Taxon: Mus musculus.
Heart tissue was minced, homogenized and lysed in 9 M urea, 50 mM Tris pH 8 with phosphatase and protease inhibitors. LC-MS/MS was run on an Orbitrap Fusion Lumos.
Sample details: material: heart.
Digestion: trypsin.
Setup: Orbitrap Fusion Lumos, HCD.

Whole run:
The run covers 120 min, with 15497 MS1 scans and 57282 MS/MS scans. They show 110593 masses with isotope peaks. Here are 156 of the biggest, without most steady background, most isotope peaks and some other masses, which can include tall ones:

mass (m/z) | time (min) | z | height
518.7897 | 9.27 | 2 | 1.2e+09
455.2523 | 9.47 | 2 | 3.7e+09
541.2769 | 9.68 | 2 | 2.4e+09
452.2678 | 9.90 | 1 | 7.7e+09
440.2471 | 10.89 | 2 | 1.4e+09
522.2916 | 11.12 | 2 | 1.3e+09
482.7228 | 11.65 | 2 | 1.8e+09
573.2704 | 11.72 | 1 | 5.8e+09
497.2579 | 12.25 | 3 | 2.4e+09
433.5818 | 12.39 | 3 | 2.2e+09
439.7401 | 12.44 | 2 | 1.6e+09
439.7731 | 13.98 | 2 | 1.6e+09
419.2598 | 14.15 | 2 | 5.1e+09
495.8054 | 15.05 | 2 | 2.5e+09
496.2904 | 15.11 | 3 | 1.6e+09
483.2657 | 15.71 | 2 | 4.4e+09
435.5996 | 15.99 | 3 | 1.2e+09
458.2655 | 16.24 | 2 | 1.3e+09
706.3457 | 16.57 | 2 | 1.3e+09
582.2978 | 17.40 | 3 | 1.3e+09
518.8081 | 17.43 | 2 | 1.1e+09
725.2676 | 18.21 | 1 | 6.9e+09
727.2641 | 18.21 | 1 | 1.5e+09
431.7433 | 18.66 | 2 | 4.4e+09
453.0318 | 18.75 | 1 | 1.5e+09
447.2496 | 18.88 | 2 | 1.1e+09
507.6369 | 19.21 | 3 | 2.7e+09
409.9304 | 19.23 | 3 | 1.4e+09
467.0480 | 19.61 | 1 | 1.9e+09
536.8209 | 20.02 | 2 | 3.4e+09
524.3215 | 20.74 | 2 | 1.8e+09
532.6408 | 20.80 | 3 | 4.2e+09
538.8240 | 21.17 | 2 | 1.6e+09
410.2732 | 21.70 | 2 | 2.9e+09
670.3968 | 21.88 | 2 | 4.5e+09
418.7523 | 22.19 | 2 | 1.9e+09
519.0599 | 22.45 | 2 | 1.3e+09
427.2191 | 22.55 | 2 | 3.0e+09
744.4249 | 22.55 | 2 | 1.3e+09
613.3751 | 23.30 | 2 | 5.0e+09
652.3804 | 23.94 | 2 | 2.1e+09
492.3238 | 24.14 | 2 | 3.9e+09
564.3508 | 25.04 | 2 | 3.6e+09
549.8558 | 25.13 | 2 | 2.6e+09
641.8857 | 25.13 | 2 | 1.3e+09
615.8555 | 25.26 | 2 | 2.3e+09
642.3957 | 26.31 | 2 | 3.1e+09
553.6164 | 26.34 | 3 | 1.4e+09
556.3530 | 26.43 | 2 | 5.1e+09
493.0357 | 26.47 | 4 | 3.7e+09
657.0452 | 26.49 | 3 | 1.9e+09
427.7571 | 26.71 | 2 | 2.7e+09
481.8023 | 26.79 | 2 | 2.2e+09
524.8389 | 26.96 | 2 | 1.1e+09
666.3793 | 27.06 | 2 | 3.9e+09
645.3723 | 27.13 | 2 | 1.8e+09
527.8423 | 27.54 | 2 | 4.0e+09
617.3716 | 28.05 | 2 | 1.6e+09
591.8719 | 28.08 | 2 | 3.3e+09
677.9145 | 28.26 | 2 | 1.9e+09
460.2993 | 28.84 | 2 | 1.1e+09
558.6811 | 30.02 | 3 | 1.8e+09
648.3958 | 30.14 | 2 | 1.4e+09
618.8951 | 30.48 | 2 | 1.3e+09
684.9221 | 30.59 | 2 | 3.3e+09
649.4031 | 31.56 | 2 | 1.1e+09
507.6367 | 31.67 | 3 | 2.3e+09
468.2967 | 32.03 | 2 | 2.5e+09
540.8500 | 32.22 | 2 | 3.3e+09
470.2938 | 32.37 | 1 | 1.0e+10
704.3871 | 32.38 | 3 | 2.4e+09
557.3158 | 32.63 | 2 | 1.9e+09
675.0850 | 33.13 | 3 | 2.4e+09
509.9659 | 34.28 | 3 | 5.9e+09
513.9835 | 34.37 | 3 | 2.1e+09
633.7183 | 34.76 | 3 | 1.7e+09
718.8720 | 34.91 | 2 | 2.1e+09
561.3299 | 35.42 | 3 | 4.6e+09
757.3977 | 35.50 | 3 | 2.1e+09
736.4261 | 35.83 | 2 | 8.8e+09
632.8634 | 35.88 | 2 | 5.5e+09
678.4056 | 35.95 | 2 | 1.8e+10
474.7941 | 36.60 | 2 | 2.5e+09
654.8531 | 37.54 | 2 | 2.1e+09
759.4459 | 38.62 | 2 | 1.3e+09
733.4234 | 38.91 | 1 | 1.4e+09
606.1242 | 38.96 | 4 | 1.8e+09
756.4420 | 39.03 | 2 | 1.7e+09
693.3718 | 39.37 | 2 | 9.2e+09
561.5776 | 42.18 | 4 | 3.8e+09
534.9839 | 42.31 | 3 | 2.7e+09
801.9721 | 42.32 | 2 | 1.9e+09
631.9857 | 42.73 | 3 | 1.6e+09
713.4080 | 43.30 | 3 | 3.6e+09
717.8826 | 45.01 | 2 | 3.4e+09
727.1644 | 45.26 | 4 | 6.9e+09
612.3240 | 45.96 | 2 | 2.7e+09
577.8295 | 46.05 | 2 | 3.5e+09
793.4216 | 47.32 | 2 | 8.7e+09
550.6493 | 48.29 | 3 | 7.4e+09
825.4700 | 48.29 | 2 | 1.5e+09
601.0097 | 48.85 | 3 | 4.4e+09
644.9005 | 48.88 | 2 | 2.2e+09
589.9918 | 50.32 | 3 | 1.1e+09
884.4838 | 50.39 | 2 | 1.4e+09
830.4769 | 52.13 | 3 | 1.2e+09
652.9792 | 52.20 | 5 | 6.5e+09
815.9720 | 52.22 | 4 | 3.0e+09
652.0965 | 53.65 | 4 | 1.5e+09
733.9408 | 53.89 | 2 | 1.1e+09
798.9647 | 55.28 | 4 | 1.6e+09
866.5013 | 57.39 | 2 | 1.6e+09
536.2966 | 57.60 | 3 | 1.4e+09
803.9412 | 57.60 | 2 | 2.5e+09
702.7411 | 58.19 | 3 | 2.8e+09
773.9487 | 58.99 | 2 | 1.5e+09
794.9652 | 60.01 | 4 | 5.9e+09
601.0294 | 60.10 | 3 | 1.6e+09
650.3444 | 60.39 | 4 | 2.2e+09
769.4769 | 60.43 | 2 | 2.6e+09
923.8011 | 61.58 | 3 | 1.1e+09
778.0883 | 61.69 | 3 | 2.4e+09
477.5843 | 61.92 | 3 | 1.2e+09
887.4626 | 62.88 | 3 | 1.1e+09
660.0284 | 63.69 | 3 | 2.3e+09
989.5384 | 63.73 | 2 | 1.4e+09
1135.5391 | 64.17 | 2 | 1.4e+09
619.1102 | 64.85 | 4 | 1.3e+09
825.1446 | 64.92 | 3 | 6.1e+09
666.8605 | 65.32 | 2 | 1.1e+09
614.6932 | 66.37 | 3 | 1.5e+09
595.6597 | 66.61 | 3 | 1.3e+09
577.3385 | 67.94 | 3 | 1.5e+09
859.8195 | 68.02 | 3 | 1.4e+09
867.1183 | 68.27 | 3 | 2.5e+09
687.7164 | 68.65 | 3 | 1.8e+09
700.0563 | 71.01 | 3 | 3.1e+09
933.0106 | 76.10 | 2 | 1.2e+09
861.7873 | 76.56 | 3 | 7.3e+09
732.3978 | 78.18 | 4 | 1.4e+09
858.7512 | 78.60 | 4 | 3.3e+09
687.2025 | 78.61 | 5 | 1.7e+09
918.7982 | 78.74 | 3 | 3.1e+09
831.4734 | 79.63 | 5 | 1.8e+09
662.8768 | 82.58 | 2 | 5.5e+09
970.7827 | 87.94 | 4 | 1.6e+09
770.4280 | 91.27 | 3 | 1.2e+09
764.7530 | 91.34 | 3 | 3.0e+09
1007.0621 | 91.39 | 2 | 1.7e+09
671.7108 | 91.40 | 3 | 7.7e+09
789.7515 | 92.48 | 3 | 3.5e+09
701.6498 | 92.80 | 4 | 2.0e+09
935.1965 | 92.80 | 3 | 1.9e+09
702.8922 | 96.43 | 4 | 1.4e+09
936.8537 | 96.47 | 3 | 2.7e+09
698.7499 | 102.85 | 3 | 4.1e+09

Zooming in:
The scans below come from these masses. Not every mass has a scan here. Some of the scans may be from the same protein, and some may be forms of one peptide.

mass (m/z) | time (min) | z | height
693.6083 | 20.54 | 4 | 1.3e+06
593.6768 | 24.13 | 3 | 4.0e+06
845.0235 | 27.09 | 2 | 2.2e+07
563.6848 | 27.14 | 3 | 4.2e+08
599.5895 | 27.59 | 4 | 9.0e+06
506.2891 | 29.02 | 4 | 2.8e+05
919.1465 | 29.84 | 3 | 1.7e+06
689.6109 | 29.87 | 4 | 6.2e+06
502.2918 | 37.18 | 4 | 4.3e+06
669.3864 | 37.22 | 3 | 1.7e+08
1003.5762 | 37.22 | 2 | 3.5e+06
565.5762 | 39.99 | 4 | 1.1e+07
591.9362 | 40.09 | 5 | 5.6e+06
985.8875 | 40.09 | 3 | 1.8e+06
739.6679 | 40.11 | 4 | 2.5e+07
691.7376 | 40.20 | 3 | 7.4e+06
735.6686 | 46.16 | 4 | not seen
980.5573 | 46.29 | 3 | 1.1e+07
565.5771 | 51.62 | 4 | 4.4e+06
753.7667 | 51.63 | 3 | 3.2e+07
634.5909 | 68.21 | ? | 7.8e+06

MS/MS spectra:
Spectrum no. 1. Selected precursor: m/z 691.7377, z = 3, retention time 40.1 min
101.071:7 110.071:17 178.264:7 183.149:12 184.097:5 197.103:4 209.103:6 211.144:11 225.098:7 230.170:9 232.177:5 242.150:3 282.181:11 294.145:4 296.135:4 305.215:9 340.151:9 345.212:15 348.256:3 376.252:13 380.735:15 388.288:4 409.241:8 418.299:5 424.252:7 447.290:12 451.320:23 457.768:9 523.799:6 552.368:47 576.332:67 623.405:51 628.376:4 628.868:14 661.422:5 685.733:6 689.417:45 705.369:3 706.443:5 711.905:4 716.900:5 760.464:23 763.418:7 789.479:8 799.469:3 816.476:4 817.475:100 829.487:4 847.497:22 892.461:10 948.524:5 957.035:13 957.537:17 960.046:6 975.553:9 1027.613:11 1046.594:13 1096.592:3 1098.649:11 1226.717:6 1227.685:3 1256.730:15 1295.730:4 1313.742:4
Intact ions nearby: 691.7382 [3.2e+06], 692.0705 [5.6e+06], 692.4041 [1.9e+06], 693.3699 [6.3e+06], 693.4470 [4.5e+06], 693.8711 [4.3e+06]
Likeliest peptide: (tmtpro)-AAEIQPLAQSHATK(tmtpro)
Reliability: secure
From: Myoglobin (Mb, P04247)
Fragment annotation:
101.071: Q immonium
110.071: H immonium
183.149: internal PL-CO
197.103: internal SH-CO
209.103: internal HA
211.144: internal PL
225.098: internal SH
242.150: internal IQ
282.181: internal PLA
296.135: internal SHA
305.215: tag ion
348.256: a1
376.252: b1
380.735: y4++
424.252: y5++
447.290: b2
451.320: y1
523.799: y7++
552.368: y2
576.332: b3
623.405: y3
628.868: y9++
661.422: a4
685.733: prec-H2O+++
689.417: b4
716.900: b11-H2O++
760.464: y4
789.479: a5
799.469: b5-H2O
817.475: b5
829.487: y5-H2O
847.497: y5
957.537: y6-H2O
975.553: y6
1027.613: b7
1046.594: y7
1098.649: b8
1226.717: b9
1256.730: y9
1295.730: b10-H2O
1313.742: b10

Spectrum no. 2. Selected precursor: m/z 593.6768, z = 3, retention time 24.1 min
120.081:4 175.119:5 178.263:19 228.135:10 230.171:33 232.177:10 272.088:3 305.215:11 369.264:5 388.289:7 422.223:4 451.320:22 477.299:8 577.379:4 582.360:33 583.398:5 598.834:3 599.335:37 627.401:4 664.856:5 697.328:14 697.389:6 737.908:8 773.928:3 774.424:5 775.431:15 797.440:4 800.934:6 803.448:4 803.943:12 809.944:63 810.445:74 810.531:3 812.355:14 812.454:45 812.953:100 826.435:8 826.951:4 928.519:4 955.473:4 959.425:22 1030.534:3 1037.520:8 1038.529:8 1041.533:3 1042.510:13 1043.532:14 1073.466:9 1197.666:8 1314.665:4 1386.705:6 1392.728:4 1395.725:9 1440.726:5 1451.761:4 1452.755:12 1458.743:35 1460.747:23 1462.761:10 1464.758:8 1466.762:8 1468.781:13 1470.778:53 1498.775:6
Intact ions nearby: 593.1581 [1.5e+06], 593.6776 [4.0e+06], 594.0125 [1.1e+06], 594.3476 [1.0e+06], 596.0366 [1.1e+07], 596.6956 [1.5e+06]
Likeliest peptide: (tmtpro)-K(tmtpro)SEEDMK(tmtpro)
Reliability: secure
From: Myoglobin (Mb, P04247)
Fragment annotation:
305.215: tag ion
369.264: b1++
451.320: y1
477.299: b3++
582.360: y2
599.335: b5++
664.856: b6++
697.389: y3
826.435: y4
955.473: y5
1042.510: y6
1197.666: b5

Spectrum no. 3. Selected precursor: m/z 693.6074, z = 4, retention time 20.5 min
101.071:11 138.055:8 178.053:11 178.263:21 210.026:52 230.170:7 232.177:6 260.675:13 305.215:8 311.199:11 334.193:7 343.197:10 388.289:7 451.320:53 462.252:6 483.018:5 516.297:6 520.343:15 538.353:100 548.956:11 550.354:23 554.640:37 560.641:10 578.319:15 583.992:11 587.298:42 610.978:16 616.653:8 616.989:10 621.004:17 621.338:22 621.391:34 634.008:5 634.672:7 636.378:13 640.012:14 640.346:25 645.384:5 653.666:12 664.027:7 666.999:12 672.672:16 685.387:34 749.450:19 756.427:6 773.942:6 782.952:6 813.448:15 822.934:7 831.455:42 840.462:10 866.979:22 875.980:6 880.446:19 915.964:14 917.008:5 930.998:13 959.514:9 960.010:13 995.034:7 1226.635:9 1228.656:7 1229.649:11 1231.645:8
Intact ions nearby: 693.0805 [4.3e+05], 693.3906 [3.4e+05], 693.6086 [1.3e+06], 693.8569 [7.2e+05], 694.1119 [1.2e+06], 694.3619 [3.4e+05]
Likeliest peptide: (tmtpro)-K(tmtpro)RHS(ph)GDFGADAQGAM(ox)SK(tmtpro)
Reliability: probable
From: Myoglobin (Mb, P04247)
Fragment annotation:
101.071: Q immonium
260.675: y2-H2O++
305.215: tag ion
311.199: y3-CH4SO++
334.193: y3-H2O++
343.197: y3++
451.320: y1
462.252: y6-H2O++
520.343: y2-H2O
538.353: y2
548.956: b9+++
550.354: b4-H3PO4++
587.298: b10+++
610.978: b11+++
621.391: y3-CH4SO
636.378: b6-H3PO4++
653.666: b12+++
672.672: b13+++
685.387: y3
749.450: y5-CH4SO
756.427: y4
773.942: b9-H3PO4++
813.448: y5
822.934: b9++
831.455: b10-H3PO4++
866.979: b11-H3PO4++
880.446: b10++
915.964: b11++
930.998: b12-H3PO4++
959.514: b13-H3PO4++
960.010: b13-H3PO4++ isotope
995.034: b14-H3PO4++

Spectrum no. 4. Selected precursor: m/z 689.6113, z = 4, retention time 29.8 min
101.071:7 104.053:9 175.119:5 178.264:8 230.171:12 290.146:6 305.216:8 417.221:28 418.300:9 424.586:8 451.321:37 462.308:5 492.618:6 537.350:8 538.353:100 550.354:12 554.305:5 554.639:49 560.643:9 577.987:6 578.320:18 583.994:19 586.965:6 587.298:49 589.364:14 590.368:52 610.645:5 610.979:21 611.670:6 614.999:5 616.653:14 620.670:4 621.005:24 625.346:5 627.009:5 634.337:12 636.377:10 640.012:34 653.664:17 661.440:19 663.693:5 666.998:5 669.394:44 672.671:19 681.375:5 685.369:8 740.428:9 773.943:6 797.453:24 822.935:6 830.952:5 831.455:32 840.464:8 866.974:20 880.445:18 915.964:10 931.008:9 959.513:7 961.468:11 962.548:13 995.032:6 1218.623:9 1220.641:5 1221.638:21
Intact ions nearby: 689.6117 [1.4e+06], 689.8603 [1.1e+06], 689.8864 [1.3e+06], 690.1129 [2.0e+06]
Relative to scan 3, the neutral mass is about 15.98 Da lighter. The peaks in common include scan 3's b10++, b10+++, b11++, b11+++, b12+++, b13+++, y1 and y2. Shifted by that mass: scan 3's y3 to 669.394, y4 to 740.428, y5 to 797.453.
Likeliest peptide: (tmtpro)-K(tmtpro)RHS(ph)GDFGADAQGAMSK(tmtpro)
Reliability: probable
From: Myoglobin (Mb, P04247)
Fragment annotation:
101.071: Q immonium
104.053: M immonium
305.216: tag ion
451.321: y1
538.353: y2
550.354: b4-H3PO4++
587.298: b10+++
610.979: b11+++
636.377: b6-H3PO4++
653.664: b12+++
669.394: y3
672.671: b13+++
685.369: b6++
740.428: y4
773.943: b9-H3PO4++
797.453: y5
822.935: b9++
831.455: b10-H3PO4++
866.974: b11-H3PO4++
880.445: b10++
915.964: b11++
931.008: b12-H3PO4++
959.513: b13-H3PO4++
995.032: b14-H3PO4++

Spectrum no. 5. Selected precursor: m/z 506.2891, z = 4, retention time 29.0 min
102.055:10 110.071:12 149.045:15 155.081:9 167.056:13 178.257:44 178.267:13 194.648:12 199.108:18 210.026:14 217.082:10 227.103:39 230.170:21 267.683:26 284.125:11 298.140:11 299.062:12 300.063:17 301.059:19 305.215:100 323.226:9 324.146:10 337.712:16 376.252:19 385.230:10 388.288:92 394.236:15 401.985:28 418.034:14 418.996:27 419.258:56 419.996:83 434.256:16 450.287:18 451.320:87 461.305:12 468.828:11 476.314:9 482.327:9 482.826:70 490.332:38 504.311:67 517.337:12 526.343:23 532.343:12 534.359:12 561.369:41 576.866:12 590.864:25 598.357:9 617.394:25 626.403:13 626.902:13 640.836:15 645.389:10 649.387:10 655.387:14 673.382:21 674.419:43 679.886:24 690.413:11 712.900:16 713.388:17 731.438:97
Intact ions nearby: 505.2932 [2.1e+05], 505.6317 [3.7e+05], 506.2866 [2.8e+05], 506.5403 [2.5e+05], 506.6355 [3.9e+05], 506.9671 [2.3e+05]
Likeliest peptide: (tmtpro)-NLK(tmtpro)SEEDM(ox)K(tmtpro)
Reliability: secure
From: Myoglobin (Mb, P04247)
Fragment annotation:
102.055: E immonium
305.215: tag ion
419.258: b1
451.320: y1
482.826: b3++
517.337: b4-H2O++
526.343: b4++
532.343: b2
534.359: y2-CH4SO
590.864: b5++
598.357: y2
649.387: y3-CH4SO
655.387: b6++
712.900: b7++
713.388: y3

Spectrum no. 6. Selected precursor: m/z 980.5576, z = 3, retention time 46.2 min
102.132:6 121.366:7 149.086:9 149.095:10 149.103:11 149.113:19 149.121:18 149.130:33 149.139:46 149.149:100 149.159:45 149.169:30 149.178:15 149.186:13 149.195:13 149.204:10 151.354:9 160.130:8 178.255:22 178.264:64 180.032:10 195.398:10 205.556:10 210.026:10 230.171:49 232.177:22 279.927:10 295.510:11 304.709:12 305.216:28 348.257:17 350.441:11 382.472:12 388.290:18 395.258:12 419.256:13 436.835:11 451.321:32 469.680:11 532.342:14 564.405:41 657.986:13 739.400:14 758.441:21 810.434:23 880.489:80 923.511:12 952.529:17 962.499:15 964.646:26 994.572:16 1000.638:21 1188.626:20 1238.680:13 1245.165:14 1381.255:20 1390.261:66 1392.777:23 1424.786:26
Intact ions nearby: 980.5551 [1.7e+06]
Relative to scan 5, the neutral mass is about 917.52 Da heavier. The peaks in common include scan 5's b1, b2 and y1.
Likeliest peptide: (tmtpro)-NLK(tmtpro)SEEDMK(tmtpro)GSEDLK(tmtpro)
Reliability: secure
From: Myoglobin (Mb, P04247)
Fragment annotation:
305.216: tag ion
419.256: b1
451.321: y1
532.342: b2
564.405: y2
758.441: y8++
952.529: y6
964.646: b3
994.572: b9++
1188.626: b13++
1245.165: b14++
1424.786: b7

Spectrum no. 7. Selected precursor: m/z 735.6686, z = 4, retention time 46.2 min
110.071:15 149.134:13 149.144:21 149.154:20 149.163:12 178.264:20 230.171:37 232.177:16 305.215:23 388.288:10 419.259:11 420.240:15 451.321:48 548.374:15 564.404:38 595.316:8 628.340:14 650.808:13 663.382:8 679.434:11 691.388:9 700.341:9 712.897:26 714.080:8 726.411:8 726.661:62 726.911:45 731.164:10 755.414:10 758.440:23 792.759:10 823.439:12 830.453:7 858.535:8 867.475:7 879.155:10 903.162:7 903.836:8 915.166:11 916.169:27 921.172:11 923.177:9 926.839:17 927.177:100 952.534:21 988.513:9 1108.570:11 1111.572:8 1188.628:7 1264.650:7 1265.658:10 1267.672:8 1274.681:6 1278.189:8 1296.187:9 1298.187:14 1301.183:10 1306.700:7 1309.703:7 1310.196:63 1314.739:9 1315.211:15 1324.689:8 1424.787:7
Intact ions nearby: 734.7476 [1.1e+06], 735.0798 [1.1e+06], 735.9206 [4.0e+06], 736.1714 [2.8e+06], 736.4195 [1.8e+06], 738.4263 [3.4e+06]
The same neutral mass as scan 6, at another charge and at about the same time. The peaks in common include that scan's b1, b7, b13++, y1, y2, y6 and y8++.
Likeliest peptide: (tmtpro)-NLK(tmtpro)SEEDMK(tmtpro)GSEDLK(tmtpro)
Reliability: secure
From: Myoglobin (Mb, P04247)
Fragment annotation:
305.215: tag ion
419.259: b1
451.321: y1
564.404: y2
663.382: b9+++
679.434: y3
712.897: b7++
731.164: prec-H2O++++
758.440: y8++
792.759: b13+++
830.453: b14+++
952.534: y6
988.513: y12++
1188.628: b13++
1424.787: b7

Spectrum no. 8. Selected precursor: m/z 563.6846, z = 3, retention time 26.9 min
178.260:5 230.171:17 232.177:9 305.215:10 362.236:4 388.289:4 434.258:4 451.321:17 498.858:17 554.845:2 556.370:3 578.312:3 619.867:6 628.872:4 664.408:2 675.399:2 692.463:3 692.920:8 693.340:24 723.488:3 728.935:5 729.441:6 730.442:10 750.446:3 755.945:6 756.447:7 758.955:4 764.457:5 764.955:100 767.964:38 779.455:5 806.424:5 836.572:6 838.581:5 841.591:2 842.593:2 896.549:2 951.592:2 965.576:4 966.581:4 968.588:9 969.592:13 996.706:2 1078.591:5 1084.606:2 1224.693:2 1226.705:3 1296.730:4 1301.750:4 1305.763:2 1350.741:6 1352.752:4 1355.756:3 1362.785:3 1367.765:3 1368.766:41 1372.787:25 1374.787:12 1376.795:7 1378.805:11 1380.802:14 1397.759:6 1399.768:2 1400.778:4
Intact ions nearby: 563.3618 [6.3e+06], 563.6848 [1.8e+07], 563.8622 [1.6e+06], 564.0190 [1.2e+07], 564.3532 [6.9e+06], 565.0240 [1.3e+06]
Likeliest peptide: (tmtpro)-GSEDLK(tmtpro)K(tmtpro)
Reliability: probable
From: Myoglobin (Mb, P04247)
Fragment annotation:
305.215: tag ion
362.236: b1
451.321: y1
498.858: y3++
556.370: y4++
578.312: b3
619.867: b6++
664.408: y6++
693.340: b4
806.424: b5
996.706: y3

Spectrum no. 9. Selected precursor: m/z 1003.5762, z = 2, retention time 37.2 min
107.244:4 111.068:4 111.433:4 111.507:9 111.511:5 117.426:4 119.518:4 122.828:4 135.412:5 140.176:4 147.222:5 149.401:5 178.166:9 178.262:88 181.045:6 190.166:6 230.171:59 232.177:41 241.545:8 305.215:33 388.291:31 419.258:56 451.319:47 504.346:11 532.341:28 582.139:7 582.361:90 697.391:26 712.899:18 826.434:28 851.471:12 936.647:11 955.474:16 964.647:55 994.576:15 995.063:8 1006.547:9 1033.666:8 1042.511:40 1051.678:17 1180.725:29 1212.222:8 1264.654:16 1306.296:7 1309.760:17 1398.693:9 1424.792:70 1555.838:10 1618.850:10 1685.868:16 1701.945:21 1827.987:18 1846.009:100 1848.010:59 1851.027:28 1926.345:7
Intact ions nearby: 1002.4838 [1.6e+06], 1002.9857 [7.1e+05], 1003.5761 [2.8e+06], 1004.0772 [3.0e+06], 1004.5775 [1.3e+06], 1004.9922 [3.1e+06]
Relative to scan 5, this peptide measures about 15.99 Da lighter. Shared peaks include scan 5's b1, b2, b7++ and y1. Moved by the same mass: that scan's y2 to 582.361, y3 to 697.391.
Likeliest peptide: (tmtpro)-NLK(tmtpro)SEEDMK(tmtpro)
Reliability: secure
From: Myoglobin (Mb, P04247)
Fragment annotation:
305.215: tag ion
419.258: b1
451.319: y1
504.346: a2
532.341: b2
582.361: y2
697.391: y3
712.899: b7++
826.434: y4
936.647: a3
955.474: y5
964.647: b3
994.576: prec-H2O++
995.063: prec-NH3++
1033.666: b4-H2O
1042.511: y6
1051.678: b4
1180.725: b5
1309.760: b6
1424.792: b7
1555.838: b8

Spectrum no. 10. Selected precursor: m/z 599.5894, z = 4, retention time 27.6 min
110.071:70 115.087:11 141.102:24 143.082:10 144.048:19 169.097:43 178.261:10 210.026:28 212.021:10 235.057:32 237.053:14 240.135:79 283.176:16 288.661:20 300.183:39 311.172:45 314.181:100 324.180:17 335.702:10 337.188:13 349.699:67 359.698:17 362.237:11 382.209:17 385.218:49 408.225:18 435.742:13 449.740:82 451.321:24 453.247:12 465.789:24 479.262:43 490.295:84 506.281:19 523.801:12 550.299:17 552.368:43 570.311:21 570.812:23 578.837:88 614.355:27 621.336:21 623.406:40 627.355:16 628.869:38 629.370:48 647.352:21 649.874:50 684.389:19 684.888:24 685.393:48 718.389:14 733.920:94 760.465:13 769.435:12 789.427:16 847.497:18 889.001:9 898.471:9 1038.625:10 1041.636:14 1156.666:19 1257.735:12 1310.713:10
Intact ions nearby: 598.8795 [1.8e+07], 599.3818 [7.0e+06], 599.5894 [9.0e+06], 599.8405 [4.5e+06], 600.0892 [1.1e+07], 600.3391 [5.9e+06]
Against scan 1, this peptide measures about 322.14 Da heavier. Shared peaks include scan 1's y1, y2, y3, y4, y5, y7++ and y9++. Shifted by that mass: scan 1's b2 to 769.435 (b5 here), b3 to 898.471 (b6 here).
Likeliest peptide: (tmtpro)-GQHAAEIQPLAQSHATK(tmtpro)
Reliability: secure
From: Myoglobin (Mb, P04247)
Fragment annotation:
110.071: H immonium
314.181: b3++
349.699: b4++
362.237: b1
385.218: b5++
449.740: b6++
451.321: y1
490.295: b2
506.281: b7++
523.801: y7++
552.368: y2
570.311: b8++
570.812: b8++ isotope
623.406: y3
627.355: b3
628.869: y9++
629.370: y9++ isotope
684.389: y10-NH3++
684.888: y10-NH3++ isotope
760.465: y4
769.435: b5
847.497: y5
898.471: b6

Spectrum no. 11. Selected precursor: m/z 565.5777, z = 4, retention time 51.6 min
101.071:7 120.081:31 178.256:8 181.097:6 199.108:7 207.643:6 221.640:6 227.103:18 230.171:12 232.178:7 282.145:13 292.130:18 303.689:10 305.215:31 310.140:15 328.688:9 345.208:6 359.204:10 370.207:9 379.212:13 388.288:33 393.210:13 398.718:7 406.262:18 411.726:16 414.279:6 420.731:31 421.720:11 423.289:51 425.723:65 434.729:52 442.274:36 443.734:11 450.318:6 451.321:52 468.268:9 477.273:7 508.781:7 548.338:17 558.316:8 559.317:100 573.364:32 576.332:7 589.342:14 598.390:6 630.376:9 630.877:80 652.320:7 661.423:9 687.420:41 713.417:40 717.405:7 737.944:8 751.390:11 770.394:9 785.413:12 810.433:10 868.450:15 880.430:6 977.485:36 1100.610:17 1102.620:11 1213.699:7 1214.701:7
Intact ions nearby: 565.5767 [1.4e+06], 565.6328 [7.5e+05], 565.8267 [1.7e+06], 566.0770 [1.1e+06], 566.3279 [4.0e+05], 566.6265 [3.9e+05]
Likeliest peptide: (tmtpro)-TH(ox)PETLDK(tmtpro)FDK(tmtpro)
Reliability: probable
From: Myoglobin (Mb, P04247)
Fragment annotation:
120.081: F immonium
199.108: internal PE-CO
227.103: internal PE
305.215: tag ion
328.688: b3++
393.210: b4++
406.262: b1
434.729: b5-H2O++
443.734: b5++
451.321: y1
548.338: y2-H2O
559.317: b2
573.364: y4++
630.877: y5++
661.423: internal LDK(tmtpro)
687.420: y6++
713.417: y3
737.944: y7++
785.413: b4
810.433: internal DK(tmtpro)FD
868.450: b5-H2O

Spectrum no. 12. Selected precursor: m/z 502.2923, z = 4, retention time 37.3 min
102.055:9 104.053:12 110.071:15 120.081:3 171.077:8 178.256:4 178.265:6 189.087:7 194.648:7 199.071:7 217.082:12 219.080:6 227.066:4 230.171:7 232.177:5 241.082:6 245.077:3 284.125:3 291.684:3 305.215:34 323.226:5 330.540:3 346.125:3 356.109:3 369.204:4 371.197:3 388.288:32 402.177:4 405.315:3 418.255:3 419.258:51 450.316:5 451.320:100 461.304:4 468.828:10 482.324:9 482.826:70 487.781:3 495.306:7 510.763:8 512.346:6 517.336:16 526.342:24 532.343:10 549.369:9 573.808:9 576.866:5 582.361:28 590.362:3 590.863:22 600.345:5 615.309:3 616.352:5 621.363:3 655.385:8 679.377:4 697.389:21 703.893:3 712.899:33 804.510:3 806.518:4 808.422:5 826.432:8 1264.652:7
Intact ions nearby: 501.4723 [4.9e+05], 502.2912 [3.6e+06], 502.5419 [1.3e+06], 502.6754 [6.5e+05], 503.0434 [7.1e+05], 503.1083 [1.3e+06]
Same neutral mass as scan 9, at another charge and at about the same time. The peaks in common include scan 9's b1, b2, b7++, y1, y2, y3 and y4.
Likeliest peptide: (tmtpro)-NLK(tmtpro)SEEDMK(tmtpro)
Reliability: secure
From: Myoglobin (Mb, P04247)
Fragment annotation:
102.055: E immonium
104.053: M immonium
189.087: internal SE-CO
199.071: internal SE-H2O
217.082: internal SE
227.066: internal ED-H2O
245.077: internal ED
291.684: y2++
305.215: tag ion
346.125: internal SEE
419.258: b1
451.320: y1
482.826: b3++
517.336: b4-H2O++
526.342: b4++
532.343: b2
582.361: y2
590.863: b5++
655.385: b6++
679.377: y3-H2O
697.389: y3
703.893: b7-H2O++
712.899: b7++
808.422: y4-H2O
826.432: y4

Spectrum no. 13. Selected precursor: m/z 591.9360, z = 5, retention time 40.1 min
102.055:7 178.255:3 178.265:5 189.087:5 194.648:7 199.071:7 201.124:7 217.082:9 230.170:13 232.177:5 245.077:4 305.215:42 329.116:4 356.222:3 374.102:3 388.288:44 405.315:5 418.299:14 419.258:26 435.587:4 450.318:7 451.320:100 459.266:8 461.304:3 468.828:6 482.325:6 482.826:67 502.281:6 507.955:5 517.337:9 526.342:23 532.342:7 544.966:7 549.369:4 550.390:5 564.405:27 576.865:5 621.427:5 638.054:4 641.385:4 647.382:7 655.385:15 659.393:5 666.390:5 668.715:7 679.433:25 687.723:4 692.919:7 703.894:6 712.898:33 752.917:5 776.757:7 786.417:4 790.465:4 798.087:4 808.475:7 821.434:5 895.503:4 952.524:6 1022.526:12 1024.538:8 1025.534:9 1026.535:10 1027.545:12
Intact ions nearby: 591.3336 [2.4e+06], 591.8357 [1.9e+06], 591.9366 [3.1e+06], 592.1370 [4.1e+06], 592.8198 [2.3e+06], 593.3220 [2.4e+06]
Against scan 6, the neutral mass is about 15.99 Da heavier. Recurring here: that scan's b1, b2, y1, y2 and y6.
Likeliest peptide: (tmtpro)-NLK(tmtpro)SEEDM(ox)K(tmtpro)GSEDLK(tmtpro)
Reliability: secure
From: Myoglobin (Mb, P04247)
Fragment annotation:
102.055: E immonium
189.087: internal SE-CO
199.071: internal SE-H2O
217.082: internal SE
245.077: internal ED
305.215: tag ion
419.258: b1
451.320: y1
482.826: b3++
517.337: b4-H2O++
526.342: b4++
532.342: b2
564.405: y2
655.385: b6++
668.715: b9+++
679.433: y3
687.723: b10+++
692.919: y7++
703.894: b7-H2O++
712.898: b7++
786.417: b8++
790.465: y4-H2O
798.087: b13+++
808.475: y4
895.503: y5
952.524: y6

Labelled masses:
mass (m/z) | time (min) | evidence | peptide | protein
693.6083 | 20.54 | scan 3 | (tmtpro)-K(tmtpro)RHS(ph)GDFGADAQGAM(ox)SK(tmtpro) | Mb
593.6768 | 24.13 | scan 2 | (tmtpro)-K(tmtpro)SEEDMK(tmtpro) | Mb
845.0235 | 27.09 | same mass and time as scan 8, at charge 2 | (tmtpro)-GSEDLK(tmtpro)K(tmtpro) | Mb
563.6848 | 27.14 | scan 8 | (tmtpro)-GSEDLK(tmtpro)K(tmtpro) | Mb
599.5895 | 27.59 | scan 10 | (tmtpro)-GQHAAEIQPLAQSHATK(tmtpro) | Mb
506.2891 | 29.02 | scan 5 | (tmtpro)-NLK(tmtpro)SEEDM(ox)K(tmtpro) | Mb
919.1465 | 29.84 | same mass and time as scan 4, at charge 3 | (tmtpro)-K(tmtpro)RHS(ph)GDFGADAQGAMSK(tmtpro) | Mb
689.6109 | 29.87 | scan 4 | (tmtpro)-K(tmtpro)RHS(ph)GDFGADAQGAMSK(tmtpro) | Mb
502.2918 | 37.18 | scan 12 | (tmtpro)-NLK(tmtpro)SEEDMK(tmtpro) | Mb
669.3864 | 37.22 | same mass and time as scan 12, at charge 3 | (tmtpro)-NLK(tmtpro)SEEDMK(tmtpro) | Mb
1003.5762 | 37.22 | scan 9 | (tmtpro)-NLK(tmtpro)SEEDMK(tmtpro) | Mb
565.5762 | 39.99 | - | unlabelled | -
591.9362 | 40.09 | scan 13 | (tmtpro)-NLK(tmtpro)SEEDM(ox)K(tmtpro)GSEDLK(tmtpro) | Mb
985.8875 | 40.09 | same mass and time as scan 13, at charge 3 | (tmtpro)-NLK(tmtpro)SEEDM(ox)K(tmtpro)GSEDLK(tmtpro) | Mb
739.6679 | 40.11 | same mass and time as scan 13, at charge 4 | (tmtpro)-NLK(tmtpro)SEEDM(ox)K(tmtpro)GSEDLK(tmtpro) | Mb
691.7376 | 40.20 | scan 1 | (tmtpro)-AAEIQPLAQSHATK(tmtpro) | Mb
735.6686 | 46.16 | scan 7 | (tmtpro)-NLK(tmtpro)SEEDMK(tmtpro)GSEDLK(tmtpro) | Mb
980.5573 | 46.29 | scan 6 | (tmtpro)-NLK(tmtpro)SEEDMK(tmtpro)GSEDLK(tmtpro) | Mb
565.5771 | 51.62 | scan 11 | (tmtpro)-TH(ox)PETLDK(tmtpro)FDK(tmtpro) | Mb
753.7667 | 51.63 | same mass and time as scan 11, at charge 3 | (tmtpro)-TH(ox)PETLDK(tmtpro)FDK(tmtpro) | Mb
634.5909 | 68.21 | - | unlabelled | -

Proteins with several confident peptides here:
- Scans 1, 2, 3, 4, 5, 6, 7, 8, 9, 10, 11, 12 and 13: 8 peptides of Myoglobin (Mb, P04247). These scans cover residues 36-46, 49-64, 81-97 and 118-134 of its 154 residues.